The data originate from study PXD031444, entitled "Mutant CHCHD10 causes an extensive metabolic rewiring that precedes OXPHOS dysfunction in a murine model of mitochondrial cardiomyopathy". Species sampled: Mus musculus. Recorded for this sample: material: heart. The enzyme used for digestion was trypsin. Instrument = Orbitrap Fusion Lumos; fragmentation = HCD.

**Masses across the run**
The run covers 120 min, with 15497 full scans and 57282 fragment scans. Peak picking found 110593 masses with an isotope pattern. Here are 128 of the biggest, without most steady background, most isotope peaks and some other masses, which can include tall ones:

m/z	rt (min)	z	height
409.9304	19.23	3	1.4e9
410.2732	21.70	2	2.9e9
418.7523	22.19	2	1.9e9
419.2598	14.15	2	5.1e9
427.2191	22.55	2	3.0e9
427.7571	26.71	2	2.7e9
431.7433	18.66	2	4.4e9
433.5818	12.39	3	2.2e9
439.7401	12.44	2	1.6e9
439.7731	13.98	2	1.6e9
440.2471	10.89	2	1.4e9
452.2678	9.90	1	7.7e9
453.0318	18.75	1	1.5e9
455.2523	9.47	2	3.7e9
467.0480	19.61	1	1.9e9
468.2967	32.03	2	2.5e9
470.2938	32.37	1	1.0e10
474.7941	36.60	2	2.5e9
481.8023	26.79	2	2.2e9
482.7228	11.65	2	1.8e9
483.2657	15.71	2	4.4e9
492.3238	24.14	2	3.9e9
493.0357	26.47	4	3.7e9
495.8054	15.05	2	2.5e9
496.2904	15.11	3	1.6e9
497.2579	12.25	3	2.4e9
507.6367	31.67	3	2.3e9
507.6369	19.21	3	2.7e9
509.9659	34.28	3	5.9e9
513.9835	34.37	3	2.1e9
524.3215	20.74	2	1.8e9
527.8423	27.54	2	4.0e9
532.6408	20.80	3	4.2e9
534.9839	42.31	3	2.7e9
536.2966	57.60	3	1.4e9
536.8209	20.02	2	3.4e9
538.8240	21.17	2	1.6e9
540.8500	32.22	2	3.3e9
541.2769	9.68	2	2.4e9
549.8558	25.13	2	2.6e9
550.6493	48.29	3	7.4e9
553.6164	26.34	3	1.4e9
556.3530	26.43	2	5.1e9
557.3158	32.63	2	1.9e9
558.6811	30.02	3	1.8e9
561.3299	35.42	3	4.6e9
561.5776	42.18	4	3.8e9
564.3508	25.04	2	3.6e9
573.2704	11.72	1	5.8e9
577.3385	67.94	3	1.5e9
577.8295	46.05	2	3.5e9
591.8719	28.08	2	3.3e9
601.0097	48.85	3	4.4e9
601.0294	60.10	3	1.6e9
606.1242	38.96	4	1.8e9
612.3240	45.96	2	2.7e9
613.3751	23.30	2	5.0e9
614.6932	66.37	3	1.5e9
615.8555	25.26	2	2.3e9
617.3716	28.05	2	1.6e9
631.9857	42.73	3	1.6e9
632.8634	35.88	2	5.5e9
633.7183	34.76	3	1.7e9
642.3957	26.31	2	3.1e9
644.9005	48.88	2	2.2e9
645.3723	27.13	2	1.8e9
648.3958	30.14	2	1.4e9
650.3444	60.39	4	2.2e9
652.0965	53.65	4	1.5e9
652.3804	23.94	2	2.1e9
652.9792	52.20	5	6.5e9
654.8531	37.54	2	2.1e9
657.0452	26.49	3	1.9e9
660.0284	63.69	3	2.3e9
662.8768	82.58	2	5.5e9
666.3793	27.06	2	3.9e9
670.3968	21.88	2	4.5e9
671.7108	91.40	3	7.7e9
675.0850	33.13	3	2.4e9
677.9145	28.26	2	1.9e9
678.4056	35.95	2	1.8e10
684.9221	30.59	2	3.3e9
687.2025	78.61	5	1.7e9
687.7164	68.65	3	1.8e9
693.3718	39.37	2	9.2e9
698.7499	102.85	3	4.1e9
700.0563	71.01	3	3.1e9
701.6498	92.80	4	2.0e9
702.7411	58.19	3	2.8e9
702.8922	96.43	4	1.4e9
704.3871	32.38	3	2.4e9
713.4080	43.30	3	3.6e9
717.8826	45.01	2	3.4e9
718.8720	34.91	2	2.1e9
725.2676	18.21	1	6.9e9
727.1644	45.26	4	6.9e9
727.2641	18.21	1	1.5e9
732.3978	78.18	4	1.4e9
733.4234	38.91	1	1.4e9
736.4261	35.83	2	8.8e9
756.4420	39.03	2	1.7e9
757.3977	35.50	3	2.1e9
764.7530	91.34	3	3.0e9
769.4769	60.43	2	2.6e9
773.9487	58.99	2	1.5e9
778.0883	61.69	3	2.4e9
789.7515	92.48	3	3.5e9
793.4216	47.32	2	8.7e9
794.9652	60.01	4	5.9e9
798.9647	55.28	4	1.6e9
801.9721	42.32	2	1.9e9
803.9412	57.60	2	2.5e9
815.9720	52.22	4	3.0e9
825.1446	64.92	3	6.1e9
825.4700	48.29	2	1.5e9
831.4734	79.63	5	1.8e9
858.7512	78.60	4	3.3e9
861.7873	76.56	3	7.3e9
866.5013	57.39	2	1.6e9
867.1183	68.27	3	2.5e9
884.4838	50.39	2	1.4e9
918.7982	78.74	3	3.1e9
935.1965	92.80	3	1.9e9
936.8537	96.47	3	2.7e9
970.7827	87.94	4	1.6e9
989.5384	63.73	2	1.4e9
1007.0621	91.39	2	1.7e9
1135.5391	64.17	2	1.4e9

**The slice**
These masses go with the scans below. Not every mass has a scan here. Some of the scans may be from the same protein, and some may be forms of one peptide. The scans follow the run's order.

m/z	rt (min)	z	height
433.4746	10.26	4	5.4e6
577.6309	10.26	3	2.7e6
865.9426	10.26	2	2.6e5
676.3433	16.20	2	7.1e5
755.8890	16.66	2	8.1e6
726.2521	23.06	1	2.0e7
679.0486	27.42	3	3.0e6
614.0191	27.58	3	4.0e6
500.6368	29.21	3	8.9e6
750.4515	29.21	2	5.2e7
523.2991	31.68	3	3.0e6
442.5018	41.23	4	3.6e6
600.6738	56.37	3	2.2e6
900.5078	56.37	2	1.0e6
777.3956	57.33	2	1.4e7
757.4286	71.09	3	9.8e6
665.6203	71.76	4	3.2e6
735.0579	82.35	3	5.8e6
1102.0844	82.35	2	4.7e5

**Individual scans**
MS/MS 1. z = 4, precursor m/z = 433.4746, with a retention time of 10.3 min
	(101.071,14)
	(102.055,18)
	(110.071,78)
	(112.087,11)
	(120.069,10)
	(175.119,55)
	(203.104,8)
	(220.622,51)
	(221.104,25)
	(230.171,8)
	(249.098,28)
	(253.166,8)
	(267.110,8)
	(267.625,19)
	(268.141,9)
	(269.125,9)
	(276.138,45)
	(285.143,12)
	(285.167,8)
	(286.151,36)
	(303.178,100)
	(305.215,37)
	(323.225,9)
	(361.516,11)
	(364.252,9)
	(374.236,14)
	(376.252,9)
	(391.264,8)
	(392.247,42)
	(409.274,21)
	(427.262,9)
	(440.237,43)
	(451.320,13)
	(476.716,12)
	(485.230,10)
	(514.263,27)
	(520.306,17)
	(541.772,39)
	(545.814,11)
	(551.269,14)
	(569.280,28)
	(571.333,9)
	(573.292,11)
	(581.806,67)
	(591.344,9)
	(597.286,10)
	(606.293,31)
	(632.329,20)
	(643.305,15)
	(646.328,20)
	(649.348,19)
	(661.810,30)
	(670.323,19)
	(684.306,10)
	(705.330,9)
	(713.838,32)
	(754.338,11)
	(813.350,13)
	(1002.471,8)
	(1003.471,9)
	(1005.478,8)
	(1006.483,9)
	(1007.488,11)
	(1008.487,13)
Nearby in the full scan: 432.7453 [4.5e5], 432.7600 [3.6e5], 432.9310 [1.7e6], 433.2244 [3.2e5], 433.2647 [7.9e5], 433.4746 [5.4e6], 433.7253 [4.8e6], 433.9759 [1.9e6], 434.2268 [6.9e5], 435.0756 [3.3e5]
Call: [TMTpro]-SQELREDEHQR
Assignment confidence: 0.99
Assignments: [(303.178, "y2"), (110.071, "imm H"), (581.806, "b7^2+"), (175.119, "y1"), (220.622, "y3^2+"), (276.138, "y4-H2O^2+"), (440.237, "y3"), (392.247, "b1"), (541.772, "y8^2+"), (305.215, "cleaved tag"), (286.151, "y2-NH3"), (606.293, "y9^2+"), (661.810, "y10-NH3^2+"), (569.280, "y4"), (249.098, "internal EH-H2O"), (514.263, "internal LRED"), (646.328, "b8^2+"), (670.323, "y10^2+"), (649.348, "b3"), (102.055, "imm E"), (520.306, "b2"), (101.071, "imm Q"), (551.269, "y4-H2O"), (813.350, "y6"), (285.143, "y4^2+"), (476.716, "y7-NH3^2+"), (112.087, "imm R-NH3"), (573.292, "b7-NH3^2+"), (361.516, "y8^3+"), (485.230, "y7^2+"), (597.286, "y9-H2O^2+"), (684.306, "y5"), (364.252, "a1"), (267.110, "internal EH"), (285.167, "y2-H2O")]

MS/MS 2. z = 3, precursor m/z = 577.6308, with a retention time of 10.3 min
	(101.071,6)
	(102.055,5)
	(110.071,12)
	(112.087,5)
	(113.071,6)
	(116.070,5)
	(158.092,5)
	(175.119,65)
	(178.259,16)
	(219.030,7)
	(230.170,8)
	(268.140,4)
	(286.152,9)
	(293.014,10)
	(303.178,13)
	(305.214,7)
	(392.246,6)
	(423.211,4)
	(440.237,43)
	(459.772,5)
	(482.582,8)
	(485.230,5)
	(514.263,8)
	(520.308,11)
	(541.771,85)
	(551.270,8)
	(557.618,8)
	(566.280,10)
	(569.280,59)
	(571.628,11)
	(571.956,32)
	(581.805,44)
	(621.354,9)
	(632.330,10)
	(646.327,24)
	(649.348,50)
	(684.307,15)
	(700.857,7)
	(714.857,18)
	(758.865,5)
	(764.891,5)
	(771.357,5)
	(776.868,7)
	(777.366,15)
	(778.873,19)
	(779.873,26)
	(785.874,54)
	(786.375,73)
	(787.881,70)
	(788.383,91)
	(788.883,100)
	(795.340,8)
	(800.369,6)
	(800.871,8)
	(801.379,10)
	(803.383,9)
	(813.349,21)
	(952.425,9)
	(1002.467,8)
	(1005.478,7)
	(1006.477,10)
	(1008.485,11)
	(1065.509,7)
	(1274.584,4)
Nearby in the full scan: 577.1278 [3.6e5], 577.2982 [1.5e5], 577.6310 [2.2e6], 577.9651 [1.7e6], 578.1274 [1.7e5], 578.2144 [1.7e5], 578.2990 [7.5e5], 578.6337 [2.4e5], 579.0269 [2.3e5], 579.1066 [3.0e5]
The same neutral mass as scan 1, at another charge and at about the same time. The peaks in common include that scan's y1, y2, y3, y4, y5, y6, y7^2+ and y8^2+.
Call: [TMTpro]-SQELREDEHQR
Assignment confidence: 0.99
Assignments: [(541.771, "y8^2+"), (175.119, "y1"), (569.280, "y4"), (649.348, "b3"), (581.805, "b7^2+"), (440.237, "y3"), (571.956, "p-NH3^3+"), (646.327, "b8^2+"), (813.349, "y6"), (714.857, "b9^2+"), (684.307, "y5"), (303.178, "y2"), (110.071, "imm H"), (520.308, "b2"), (571.628, "p-H2O^3+"), (286.152, "y2-NH3"), (952.425, "y7-NH3"), (621.354, "a3"), (514.263, "internal LRED"), (551.270, "y4-H2O"), (795.340, "y6-H2O"), (1065.509, "y8-NH3"), (305.214, "cleaved tag"), (392.246, "b1"), (101.071, "imm Q"), (459.772, "b5^2+"), (112.087, "imm R-NH3"), (485.230, "y7^2+"), (158.092, "y1-NH3"), (102.055, "imm E"), (423.211, "y3-NH3")]

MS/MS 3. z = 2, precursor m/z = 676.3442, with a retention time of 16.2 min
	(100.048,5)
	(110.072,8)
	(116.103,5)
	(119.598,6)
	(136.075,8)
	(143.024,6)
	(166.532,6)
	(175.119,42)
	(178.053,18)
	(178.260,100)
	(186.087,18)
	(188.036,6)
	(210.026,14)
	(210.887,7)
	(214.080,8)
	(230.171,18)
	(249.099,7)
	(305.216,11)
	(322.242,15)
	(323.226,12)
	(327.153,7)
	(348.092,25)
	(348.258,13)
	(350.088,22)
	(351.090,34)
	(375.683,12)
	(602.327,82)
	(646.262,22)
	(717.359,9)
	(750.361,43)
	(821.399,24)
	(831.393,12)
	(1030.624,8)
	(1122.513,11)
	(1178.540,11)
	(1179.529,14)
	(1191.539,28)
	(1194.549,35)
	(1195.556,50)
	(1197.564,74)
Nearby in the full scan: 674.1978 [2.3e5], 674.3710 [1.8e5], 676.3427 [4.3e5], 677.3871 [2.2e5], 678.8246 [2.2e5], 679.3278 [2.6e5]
Call: [TMTpro]-SENDALNER
Assignment confidence: 0.99
Assignments: [(602.327, "y5"), (750.361, "b4"), (175.119, "y1"), (821.399, "b5"), (831.393, "y7"), (305.216, "cleaved tag"), (717.359, "y6")]

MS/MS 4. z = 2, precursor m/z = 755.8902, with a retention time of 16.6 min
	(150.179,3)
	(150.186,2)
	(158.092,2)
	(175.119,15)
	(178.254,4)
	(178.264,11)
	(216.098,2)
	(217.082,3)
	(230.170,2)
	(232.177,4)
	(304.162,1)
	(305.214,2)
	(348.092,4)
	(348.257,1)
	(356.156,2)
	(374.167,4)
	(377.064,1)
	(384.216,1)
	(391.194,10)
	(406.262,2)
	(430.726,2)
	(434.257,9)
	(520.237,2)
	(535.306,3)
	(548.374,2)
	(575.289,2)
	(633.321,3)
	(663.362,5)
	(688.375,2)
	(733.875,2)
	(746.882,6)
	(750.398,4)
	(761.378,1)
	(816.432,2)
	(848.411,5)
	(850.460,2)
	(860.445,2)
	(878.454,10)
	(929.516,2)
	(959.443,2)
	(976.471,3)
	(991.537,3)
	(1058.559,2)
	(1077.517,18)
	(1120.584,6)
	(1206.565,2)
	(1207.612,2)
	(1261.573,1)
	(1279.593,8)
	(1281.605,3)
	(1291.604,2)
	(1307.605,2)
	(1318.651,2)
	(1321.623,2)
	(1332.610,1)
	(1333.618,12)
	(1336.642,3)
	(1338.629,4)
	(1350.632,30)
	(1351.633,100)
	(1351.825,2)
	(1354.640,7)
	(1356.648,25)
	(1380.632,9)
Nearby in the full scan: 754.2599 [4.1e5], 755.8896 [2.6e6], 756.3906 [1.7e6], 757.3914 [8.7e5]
Call: [TMTpro]-ETQSQLESER
Assignment confidence: 0.99
Assignments: [(1077.517, "y9"), (175.119, "y1"), (878.454, "b5"), (391.194, "y3"), (434.257, "b1"), (1120.584, "b7"), (746.882, "p-H2O^2+"), (848.411, "y7"), (663.362, "b3"), (750.398, "b4"), (374.167, "y3-NH3"), (535.306, "b2"), (991.537, "b6"), (976.471, "y8"), (633.321, "y5"), (406.262, "a1"), (1207.612, "b8"), (520.237, "y4"), (305.214, "cleaved tag"), (158.092, "y1-NH3"), (860.445, "b5-H2O"), (850.460, "a5"), (1318.651, "b9-H2O"), (959.443, "y8-NH3"), (304.162, "y2"), (761.378, "y6")]

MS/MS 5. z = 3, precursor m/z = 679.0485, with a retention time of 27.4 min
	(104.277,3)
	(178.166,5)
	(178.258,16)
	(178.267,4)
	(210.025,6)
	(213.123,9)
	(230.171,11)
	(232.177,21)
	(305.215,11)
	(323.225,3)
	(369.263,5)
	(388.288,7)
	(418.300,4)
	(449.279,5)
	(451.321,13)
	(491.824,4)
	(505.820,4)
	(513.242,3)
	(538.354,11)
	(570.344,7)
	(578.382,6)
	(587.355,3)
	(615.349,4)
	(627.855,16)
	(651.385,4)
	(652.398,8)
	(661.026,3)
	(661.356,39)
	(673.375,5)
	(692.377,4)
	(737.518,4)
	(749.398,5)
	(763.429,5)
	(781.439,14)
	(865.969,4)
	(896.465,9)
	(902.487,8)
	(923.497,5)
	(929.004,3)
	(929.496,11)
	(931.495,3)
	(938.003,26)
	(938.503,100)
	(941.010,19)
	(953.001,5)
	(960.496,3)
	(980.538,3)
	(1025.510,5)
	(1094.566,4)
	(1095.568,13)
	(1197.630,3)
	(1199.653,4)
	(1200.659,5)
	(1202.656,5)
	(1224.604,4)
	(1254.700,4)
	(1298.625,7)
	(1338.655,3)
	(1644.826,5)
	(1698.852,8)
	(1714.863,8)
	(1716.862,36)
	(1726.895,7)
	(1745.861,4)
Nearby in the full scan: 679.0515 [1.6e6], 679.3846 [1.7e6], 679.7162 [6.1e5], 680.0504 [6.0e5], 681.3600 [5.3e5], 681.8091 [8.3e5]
Call: [TMTpro]-K[TMTpro]C[Carbamidomethyl]LEDENSK[TMTpro]
Assignment confidence: 0.99
Assignments: [(627.855, "b5^2+"), (781.439, "y4"), (451.321, "y1"), (538.354, "y2"), (305.215, "cleaved tag"), (896.465, "y5"), (652.398, "y3"), (570.344, "b4^2+"), (1298.625, "y8"), (673.375, "p-NH3^3+"), (369.263, "b1^2+"), (449.279, "b2^2+"), (1025.510, "y6"), (763.429, "y4-H2O"), (749.398, "b7^2+"), (692.377, "b6^2+"), (505.820, "b3^2+"), (737.518, "b1"), (1254.700, "b5")]

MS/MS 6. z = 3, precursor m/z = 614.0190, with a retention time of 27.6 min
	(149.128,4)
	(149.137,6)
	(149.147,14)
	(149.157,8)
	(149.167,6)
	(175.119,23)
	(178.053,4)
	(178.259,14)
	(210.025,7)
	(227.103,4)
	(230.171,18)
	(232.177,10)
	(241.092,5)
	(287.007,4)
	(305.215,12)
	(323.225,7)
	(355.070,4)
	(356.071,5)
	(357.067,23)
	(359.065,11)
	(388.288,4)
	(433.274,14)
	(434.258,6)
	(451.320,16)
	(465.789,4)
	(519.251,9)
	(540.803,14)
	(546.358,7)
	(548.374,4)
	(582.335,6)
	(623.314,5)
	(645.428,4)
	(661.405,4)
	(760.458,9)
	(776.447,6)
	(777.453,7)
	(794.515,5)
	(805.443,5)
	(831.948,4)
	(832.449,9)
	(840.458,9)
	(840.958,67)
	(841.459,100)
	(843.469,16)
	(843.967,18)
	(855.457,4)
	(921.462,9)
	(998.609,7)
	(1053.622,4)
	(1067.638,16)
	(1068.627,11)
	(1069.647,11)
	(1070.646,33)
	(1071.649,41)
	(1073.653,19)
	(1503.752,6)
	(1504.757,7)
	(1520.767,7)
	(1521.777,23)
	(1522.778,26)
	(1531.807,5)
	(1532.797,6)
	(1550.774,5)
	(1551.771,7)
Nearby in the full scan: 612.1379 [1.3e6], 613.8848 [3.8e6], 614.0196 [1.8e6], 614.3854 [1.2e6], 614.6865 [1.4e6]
Call: [TMTpro]-QLVDK[TMTpro]ETNER
Assignment confidence: 0.90
Assignments: [(175.119, "y1"), (433.274, "b1"), (540.803, "y6^2+"), (305.215, "cleaved tag"), (519.251, "y4"), (760.458, "b4"), (546.358, "b2"), (645.428, "b3"), (661.405, "b6^2+")]

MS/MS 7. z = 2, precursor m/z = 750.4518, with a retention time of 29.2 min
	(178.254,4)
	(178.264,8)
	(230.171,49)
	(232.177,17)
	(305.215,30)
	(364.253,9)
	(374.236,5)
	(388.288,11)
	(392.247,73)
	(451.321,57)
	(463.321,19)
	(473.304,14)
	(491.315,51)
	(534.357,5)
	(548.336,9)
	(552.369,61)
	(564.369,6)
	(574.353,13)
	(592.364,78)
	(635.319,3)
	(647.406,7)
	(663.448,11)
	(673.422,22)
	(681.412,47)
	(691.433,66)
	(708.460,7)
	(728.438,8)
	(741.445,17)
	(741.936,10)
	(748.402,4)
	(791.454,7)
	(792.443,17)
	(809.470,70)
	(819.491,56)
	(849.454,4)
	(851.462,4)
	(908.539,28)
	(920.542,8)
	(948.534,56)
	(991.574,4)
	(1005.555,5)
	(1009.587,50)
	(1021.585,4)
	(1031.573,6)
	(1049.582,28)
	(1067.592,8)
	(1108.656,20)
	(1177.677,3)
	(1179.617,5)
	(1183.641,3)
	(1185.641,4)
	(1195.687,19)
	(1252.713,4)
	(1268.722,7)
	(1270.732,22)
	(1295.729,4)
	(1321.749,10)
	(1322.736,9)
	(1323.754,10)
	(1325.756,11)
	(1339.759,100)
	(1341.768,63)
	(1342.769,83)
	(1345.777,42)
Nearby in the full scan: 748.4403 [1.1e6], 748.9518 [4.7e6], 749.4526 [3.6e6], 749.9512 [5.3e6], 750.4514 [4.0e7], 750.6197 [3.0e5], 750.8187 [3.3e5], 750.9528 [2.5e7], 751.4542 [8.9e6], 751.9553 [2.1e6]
Call: [TMTpro]-SVTVQETK[TMTpro]
Assignment confidence: 0.99
Assignments: [(592.364, "b3"), (392.247, "b1"), (809.470, "y4"), (691.433, "b4"), (552.369, "y2"), (451.321, "y1"), (819.491, "b5"), (948.534, "b6"), (491.315, "b2"), (1009.587, "y6"), (681.412, "y3"), (305.215, "cleaved tag"), (1049.582, "b7"), (908.539, "y5"), (673.422, "b4-H2O"), (1108.656, "y7"), (463.321, "a2"), (792.443, "y4-NH3"), (741.445, "p-H2O^2+"), (473.304, "b2-H2O"), (574.353, "b3-H2O"), (741.936, "p-NH3^2+"), (364.253, "a1"), (920.542, "a6"), (791.454, "y4-H2O"), (564.369, "a3"), (1031.573, "b7-H2O"), (534.357, "y2-H2O"), (1021.585, "a7"), (991.574, "y6-H2O")]

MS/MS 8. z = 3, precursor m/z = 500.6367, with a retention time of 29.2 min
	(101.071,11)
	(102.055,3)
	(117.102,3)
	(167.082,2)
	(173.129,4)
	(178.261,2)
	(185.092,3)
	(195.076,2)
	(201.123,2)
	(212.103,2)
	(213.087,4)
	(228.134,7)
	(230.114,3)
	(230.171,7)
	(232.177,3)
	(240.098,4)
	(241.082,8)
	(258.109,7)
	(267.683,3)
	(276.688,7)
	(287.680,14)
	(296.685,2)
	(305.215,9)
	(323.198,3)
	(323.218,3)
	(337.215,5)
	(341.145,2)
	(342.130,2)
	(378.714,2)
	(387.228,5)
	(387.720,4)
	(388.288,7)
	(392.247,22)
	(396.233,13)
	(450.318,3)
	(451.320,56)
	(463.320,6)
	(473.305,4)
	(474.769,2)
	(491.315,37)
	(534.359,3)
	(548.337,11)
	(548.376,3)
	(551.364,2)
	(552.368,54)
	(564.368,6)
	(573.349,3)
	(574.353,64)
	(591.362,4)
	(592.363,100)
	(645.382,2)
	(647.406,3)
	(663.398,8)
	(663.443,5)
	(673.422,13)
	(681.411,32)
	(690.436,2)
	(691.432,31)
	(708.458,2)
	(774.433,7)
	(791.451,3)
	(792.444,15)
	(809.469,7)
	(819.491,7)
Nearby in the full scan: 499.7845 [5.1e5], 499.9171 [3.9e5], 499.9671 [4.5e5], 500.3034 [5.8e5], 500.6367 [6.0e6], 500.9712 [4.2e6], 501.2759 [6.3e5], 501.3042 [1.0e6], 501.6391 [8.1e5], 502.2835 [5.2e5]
Same neutral mass as scan 7, at another charge and at about the same time. The peaks in common include that scan's b2, b3, b4, b5, y1, y2, y3 and y4.
Call: [TMTpro]-SVTVQETK[TMTpro]
Assignment confidence: 0.99
Assignments: [(592.363, "b3"), (574.353, "b3-H2O"), (451.320, "y1"), (552.368, "y2"), (491.315, "b2"), (681.411, "y3"), (691.432, "b4"), (392.247, "b1"), (792.444, "y4-NH3"), (396.233, "y4-H2O^2+"), (673.422, "b4-H2O"), (101.071, "imm Q"), (305.215, "cleaved tag"), (663.398, "y3-H2O"), (258.109, "internal QE"), (809.469, "y4"), (276.688, "y2^2+"), (819.491, "b5"), (228.134, "internal VQ"), (463.320, "a2"), (564.368, "a3"), (173.129, "internal VT-CO"), (240.098, "internal QE-H2O"), (473.305, "b2-H2O"), (230.114, "internal QE-CO"), (267.683, "y2-H2O^2+"), (102.055, "imm E"), (534.359, "y2-H2O"), (201.123, "internal VT")]

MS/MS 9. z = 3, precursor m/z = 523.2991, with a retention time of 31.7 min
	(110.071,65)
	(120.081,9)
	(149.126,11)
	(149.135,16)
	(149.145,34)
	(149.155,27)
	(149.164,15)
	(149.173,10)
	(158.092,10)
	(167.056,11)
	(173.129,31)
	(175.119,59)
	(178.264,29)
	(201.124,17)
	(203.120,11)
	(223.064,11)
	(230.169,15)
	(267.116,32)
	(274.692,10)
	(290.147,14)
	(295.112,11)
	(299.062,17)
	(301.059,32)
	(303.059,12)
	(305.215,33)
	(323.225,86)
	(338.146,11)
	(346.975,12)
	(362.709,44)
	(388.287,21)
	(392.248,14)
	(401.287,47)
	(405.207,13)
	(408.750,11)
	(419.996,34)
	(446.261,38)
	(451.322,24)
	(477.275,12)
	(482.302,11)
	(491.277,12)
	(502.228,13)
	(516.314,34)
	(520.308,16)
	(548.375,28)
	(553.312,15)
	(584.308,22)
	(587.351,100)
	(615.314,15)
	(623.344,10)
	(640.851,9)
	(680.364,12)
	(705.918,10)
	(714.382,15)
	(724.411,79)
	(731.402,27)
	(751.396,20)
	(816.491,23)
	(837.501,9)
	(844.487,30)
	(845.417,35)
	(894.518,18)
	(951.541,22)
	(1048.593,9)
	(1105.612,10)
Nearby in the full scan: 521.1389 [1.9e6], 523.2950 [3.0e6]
Call: not identified

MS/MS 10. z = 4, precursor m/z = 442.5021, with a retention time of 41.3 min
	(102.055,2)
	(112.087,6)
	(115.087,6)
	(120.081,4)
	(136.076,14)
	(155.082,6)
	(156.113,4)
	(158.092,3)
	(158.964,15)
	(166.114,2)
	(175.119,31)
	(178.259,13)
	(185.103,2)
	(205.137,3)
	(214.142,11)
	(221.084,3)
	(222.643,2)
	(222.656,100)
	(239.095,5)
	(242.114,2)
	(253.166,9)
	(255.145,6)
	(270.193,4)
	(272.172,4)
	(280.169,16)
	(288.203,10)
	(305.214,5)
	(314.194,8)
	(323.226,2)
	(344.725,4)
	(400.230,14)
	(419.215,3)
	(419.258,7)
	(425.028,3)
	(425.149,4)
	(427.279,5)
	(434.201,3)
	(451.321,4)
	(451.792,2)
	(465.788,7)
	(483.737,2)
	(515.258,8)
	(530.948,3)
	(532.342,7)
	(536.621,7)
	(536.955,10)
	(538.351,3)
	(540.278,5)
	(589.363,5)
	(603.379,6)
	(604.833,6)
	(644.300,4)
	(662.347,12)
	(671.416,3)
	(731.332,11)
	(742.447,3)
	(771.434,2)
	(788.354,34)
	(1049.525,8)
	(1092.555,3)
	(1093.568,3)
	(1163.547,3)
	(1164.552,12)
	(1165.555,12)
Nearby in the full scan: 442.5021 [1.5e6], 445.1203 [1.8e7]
Call: [TMTpro]-NLRLEYDDLRR
Assignment confidence: 0.99
Assignments: [(222.656, "y3^2+"), (175.119, "y1"), (280.169, "y4^2+"), (136.076, "imm Y"), (662.347, "b8^2+"), (214.142, "y3-NH3^2+"), (314.194, "y2-NH3"), (532.342, "b2"), (465.788, "b5^2+"), (419.258, "b1"), (112.087, "imm R-NH3"), (604.833, "b7^2+"), (305.214, "cleaved tag"), (540.278, "y8^2+"), (427.279, "y3-NH3"), (270.193, "internal LR"), (344.725, "b3^2+"), (419.215, "y6^2+"), (671.416, "b3-NH3"), (158.092, "y1-NH3"), (166.114, "y2^2+"), (102.055, "imm E"), (483.737, "y7^2+")]

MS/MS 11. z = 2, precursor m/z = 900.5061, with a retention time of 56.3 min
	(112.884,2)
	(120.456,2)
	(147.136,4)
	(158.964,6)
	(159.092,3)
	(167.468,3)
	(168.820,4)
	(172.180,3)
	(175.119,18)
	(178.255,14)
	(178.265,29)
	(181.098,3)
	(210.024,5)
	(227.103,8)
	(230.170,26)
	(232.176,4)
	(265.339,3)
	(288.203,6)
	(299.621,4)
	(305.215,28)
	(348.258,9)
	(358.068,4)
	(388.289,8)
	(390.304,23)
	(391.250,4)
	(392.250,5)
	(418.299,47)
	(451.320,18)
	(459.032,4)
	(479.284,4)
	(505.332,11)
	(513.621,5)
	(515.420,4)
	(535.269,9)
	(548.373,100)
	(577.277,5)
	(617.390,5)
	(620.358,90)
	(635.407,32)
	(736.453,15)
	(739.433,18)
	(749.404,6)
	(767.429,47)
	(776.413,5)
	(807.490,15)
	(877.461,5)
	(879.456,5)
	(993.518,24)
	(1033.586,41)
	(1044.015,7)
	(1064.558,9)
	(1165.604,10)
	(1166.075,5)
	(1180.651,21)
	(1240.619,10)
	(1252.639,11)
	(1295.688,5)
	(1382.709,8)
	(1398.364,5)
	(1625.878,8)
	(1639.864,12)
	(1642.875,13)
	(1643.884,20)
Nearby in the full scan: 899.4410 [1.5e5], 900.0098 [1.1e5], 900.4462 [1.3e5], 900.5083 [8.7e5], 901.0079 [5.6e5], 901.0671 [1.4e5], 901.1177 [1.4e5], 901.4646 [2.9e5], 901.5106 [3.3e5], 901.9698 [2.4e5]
Call: [TMTpro]-ISDFPEATSPK[TMTpro]
Assignment confidence: 0.99
Assignments: [(548.373, "y2"), (620.358, "b3"), (767.429, "b4"), (418.299, "b1"), (1033.586, "y7"), (635.407, "y3"), (305.215, "cleaved tag"), (993.518, "b6"), (390.304, "a1"), (1180.651, "y8"), (739.433, "a4"), (451.320, "y1"), (736.453, "y4"), (807.490, "y5"), (505.332, "b2"), (1252.639, "b9"), (1165.604, "b8"), (1064.558, "b7"), (227.103, "internal PE"), (1382.709, "y10"), (617.390, "y3-H2O"), (1295.688, "y9")]

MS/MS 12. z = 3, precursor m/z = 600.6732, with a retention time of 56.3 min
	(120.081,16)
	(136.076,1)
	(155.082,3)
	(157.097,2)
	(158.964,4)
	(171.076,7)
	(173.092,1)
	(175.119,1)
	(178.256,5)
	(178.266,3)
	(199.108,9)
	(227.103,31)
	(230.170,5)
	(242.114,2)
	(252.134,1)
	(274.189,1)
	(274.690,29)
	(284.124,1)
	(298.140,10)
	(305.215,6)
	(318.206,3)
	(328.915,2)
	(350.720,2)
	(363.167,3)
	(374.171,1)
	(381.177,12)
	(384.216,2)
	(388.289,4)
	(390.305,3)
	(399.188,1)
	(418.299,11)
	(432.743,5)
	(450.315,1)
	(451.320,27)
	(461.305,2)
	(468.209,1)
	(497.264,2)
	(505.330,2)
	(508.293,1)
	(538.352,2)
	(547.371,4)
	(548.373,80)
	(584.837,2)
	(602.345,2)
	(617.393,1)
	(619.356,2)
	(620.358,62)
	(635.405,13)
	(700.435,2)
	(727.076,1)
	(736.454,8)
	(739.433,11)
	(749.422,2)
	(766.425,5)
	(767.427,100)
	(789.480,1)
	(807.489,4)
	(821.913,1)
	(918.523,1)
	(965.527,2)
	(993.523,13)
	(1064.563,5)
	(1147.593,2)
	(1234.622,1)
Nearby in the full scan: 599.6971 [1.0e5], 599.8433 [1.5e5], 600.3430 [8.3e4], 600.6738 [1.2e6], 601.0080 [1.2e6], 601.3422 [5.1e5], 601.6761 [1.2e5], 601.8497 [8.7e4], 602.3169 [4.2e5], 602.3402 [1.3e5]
Same neutral mass as scan 11, in a different charge state and at about the same time. Shared peaks include scan 11's b4, b6, b7, y1, y2, y3, y4 and y5.
Call: [TMTpro]-ISDFPEATSPK[TMTpro]
Assignment confidence: 0.99
Assignments: [(767.427, "b4"), (548.373, "y2"), (620.358, "b3"), (227.103, "internal PE"), (274.690, "y2^2+"), (451.320, "y1"), (120.081, "imm F"), (993.523, "b6"), (635.405, "y3"), (418.299, "b1"), (739.433, "a4"), (298.140, "internal PEA"), (199.108, "internal PE-CO"), (736.454, "y4"), (305.215, "cleaved tag"), (1064.563, "b7"), (807.489, "y5"), (390.305, "a1"), (318.206, "y3^2+"), (155.082, "internal AT-H2O"), (505.330, "b2"), (749.422, "b4-H2O"), (965.527, "a6"), (602.345, "b3-H2O"), (1147.593, "b8-H2O"), (399.188, "internal PEAT"), (789.480, "y5-H2O"), (374.171, "internal FPE"), (918.523, "y6-H2O"), (617.393, "y3-H2O"), (173.092, "internal AT"), (1234.622, "b9-H2O"), (508.293, "y7-H2O^2+")]

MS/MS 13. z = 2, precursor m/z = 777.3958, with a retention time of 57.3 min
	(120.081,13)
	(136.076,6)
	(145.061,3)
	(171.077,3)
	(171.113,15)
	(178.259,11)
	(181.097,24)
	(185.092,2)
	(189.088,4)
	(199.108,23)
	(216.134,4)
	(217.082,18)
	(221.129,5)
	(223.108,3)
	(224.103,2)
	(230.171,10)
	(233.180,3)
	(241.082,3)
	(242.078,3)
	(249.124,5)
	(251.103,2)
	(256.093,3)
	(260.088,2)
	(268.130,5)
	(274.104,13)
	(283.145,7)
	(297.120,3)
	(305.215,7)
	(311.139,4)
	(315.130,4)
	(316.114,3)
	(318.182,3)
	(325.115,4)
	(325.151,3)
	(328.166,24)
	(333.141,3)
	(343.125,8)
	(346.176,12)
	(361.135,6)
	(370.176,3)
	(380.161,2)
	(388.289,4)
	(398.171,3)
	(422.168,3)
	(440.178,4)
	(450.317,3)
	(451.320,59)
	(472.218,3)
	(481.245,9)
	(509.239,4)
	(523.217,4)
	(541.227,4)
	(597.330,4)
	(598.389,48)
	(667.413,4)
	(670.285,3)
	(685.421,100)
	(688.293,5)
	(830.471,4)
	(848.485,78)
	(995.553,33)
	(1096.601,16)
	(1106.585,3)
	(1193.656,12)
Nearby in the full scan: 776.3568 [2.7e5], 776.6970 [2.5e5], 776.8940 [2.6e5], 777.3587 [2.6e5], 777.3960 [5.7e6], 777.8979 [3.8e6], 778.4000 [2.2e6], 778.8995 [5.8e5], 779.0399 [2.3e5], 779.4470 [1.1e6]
Call: TDGSPTFYSFK[TMTpro]
Assignment confidence: 0.99
Assignments: [(685.421, "y3"), (848.485, "y4"), (451.320, "y1"), (598.389, "y2"), (995.553, "y5"), (328.166, "internal PTF-H2O"), (181.097, "internal PT-H2O"), (199.108, "internal PT"), (217.082, "b2"), (1096.601, "y6"), (171.113, "internal PT-CO"), (120.081, "imm F"), (274.104, "b3"), (1193.656, "y7"), (346.176, "internal PTF"), (343.125, "b4-H2O"), (283.145, "internal FY-CO"), (305.215, "cleaved tag"), (136.076, "imm Y"), (361.135, "b4"), (221.129, "internal TF-CO"), (249.124, "internal TF"), (688.293, "b7-H2O"), (667.413, "y3-H2O"), (597.330, "y7^2+"), (311.139, "internal FY"), (509.239, "internal PTFY"), (189.088, "a2"), (541.227, "b6-H2O"), (440.178, "b5-H2O"), (830.471, "y4-H2O"), (398.171, "internal FYS"), (145.061, "internal GS"), (223.108, "internal YS-CO"), (256.093, "b3-H2O"), (333.141, "a4"), (242.078, "internal DGS-H2O"), (251.103, "internal YS"), (185.092, "internal SP"), (260.088, "internal DGS"), (380.161, "internal FYS-H2O")]

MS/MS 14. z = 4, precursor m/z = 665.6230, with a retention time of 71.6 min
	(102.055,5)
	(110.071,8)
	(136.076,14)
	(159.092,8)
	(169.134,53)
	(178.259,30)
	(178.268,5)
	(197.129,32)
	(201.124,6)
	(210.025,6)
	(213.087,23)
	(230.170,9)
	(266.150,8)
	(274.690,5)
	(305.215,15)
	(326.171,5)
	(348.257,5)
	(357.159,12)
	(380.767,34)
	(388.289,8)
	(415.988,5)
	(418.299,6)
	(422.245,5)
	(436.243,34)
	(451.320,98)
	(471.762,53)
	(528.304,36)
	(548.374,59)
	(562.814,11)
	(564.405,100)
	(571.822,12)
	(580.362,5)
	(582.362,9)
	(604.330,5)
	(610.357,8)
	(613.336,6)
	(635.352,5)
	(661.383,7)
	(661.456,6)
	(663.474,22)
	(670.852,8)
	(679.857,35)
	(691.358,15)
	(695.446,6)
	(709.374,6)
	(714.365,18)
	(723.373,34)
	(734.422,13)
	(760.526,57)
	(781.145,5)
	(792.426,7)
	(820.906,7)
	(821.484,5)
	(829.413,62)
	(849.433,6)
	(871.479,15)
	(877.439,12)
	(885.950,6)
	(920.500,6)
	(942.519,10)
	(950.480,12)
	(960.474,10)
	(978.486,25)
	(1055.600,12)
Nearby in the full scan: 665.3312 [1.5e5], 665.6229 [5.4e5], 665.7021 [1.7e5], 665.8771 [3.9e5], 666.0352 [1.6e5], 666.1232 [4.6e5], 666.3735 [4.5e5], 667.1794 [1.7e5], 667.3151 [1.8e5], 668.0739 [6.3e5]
Call: [TMTpro]-IGC[Carbamidomethyl]VHAISTDSPDLEPVLK[TMTpro]
Assignment confidence: 0.99
Assignments: [(564.405, "y2"), (451.320, "y1"), (829.413, "b13^2+"), (760.526, "y4"), (169.134, "internal PV-CO"), (471.762, "b6^2+"), (528.304, "b7^2+"), (679.857, "b10^2+"), (380.767, "y4^2+"), (723.373, "b11^2+"), (436.243, "b5^2+"), (197.129, "internal PV"), (213.087, "internal PD"), (663.474, "y3"), (714.365, "b11-H2O^2+"), (871.479, "b5"), (305.215, "cleaved tag"), (734.422, "b4"), (1055.600, "b7"), (950.480, "b15^2+"), (571.822, "b8^2+"), (562.814, "b8-H2O^2+"), (942.519, "b6"), (110.071, "imm H"), (670.852, "b10-H2O^2+"), (418.299, "b1"), (885.950, "b14^2+"), (201.124, "internal IS"), (613.336, "b9-H2O^2+"), (326.171, "internal PDL"), (102.055, "imm E"), (635.352, "b3")]

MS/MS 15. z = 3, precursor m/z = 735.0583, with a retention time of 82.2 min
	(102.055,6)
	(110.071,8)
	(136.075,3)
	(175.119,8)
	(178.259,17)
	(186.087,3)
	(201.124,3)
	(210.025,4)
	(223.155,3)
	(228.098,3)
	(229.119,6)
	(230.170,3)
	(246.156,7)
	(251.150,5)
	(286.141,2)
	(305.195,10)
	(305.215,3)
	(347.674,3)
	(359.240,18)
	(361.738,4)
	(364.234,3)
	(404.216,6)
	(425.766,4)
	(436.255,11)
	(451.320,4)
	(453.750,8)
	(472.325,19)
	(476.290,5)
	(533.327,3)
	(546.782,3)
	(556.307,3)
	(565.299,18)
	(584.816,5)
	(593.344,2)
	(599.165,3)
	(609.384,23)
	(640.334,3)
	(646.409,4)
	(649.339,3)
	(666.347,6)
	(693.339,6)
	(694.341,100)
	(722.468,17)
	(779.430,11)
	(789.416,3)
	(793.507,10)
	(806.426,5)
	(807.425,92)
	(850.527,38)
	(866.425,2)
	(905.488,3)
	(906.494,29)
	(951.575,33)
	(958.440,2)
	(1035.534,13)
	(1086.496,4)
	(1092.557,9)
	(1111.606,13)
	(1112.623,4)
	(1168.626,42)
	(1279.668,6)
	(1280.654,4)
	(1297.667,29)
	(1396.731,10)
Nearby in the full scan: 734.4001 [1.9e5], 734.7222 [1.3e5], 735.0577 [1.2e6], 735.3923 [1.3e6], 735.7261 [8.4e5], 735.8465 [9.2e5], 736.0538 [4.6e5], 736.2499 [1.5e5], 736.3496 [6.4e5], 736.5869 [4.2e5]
Call: [TMTpro]-MEEIVEGC[Carbamidomethyl]TGALHILAR
Assignment confidence: 0.99
Assignments: [(694.341, "b3"), (807.425, "b4"), (1168.626, "y11"), (850.527, "y8"), (951.575, "y9"), (906.494, "b5"), (1297.667, "y12"), (609.384, "y5"), (472.325, "y4"), (565.299, "b2"), (359.240, "y3"), (722.468, "y6"), (1111.606, "y10"), (1035.534, "b6"), (779.430, "a4"), (436.255, "b1"), (793.507, "y7"), (305.195, "y5^2+"), (1396.731, "y13"), (1092.557, "b7"), (110.071, "imm H"), (175.119, "y1"), (246.156, "y2"), (102.055, "imm E"), (229.119, "internal VE"), (1279.668, "y12-H2O"), (666.347, "a3"), (584.816, "y11^2+"), (476.290, "y9^2+"), (251.150, "internal LH"), (425.766, "y8^2+"), (361.738, "y6^2+"), (1280.654, "y12-NH3"), (305.215, "cleaved tag"), (364.234, "internal LHI"), (640.334, "y12-H2O^2+"), (649.339, "y12^2+"), (789.416, "b4-H2O"), (223.155, "internal LH-CO"), (556.307, "y10^2+"), (201.124, "internal VE-CO"), (286.141, "internal VEG"), (866.425, "b13^2+")]

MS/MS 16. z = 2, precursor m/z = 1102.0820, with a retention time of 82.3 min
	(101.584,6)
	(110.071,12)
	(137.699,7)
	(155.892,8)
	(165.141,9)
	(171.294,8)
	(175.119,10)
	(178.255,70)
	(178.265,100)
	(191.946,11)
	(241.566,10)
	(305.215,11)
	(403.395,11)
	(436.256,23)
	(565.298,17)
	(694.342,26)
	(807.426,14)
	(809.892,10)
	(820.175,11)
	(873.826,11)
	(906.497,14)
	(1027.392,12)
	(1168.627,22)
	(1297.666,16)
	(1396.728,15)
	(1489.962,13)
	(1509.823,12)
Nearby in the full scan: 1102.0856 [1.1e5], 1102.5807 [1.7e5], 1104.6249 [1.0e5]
Same neutral mass as scan 15, in a different charge state and at about the same time. Recurring here: scan 15's b2, b3, b4, b5, y1, y11, y12 and y13.
Call: [TMTpro]-MEEIVEGC[Carbamidomethyl]TGALHILAR
Assignment confidence: 0.90
Assignments: [(694.342, "b3"), (436.256, "b1"), (1168.627, "y11"), (565.298, "b2"), (1297.666, "y12"), (1396.728, "y13"), (906.497, "b5"), (807.426, "b4"), (1509.823, "y14"), (110.071, "imm H"), (305.215, "cleaved tag"), (175.119, "y1")]

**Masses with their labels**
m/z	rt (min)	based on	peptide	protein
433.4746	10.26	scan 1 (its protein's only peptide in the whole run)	[TMTpro]-SQELREDEHQR	Afg1l (rests on one peptide)
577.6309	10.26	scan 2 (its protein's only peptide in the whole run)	[TMTpro]-SQELREDEHQR	Afg1l (rests on one peptide)
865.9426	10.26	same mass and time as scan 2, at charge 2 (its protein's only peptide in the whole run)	[TMTpro]-SQELREDEHQR	Afg1l (rests on one peptide)
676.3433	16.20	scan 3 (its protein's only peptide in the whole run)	[TMTpro]-SENDALNER	Mtus1 (rests on one peptide)
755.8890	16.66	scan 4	[TMTpro]-ETQSQLESER	Dsp
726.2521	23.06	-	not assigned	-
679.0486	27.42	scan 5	[TMTpro]-K[TMTpro]C[Carbamidomethyl]LEDENSK[TMTpro]	Dsp
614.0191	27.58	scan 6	[TMTpro]-QLVDK[TMTpro]ETNER	Dsp
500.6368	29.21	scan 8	[TMTpro]-SVTVQETK[TMTpro]	Kng1
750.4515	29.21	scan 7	[TMTpro]-SVTVQETK[TMTpro]	Kng1
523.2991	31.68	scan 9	not assigned	-
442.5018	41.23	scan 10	[TMTpro]-NLRLEYDDLRR	Dsp
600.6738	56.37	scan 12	[TMTpro]-ISDFPEATSPK[TMTpro]	Kng1
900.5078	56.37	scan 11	[TMTpro]-ISDFPEATSPK[TMTpro]	Kng1
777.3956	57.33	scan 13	TDGSPTFYSFK[TMTpro]	Kng1
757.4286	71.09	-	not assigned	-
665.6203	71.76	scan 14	[TMTpro]-IGC[Carbamidomethyl]VHAISTDSPDLEPVLK[TMTpro]	Kng1
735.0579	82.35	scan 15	[TMTpro]-MEEIVEGC[Carbamidomethyl]TGALHILAR	Ctnnb1 (or a close relative)
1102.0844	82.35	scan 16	[TMTpro]-MEEIVEGC[Carbamidomethyl]TGALHILAR	Ctnnb1 (or a close relative)

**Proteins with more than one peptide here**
- Scans 4, 5, 6 and 10: 4 peptides of Desmoplakin (Dsp, E9Q557). These scans cover residues 1500-1518, 1738-1748 and 1935-1944 of its 2883 residues.
- Scans 7, 8, 11, 12, 13 and 14: 4 peptides of Kininogen-1 (Kng1, O08677). These scans cover residues 65-75, 142-160, 389-396 and 620-630 of its 661 residues.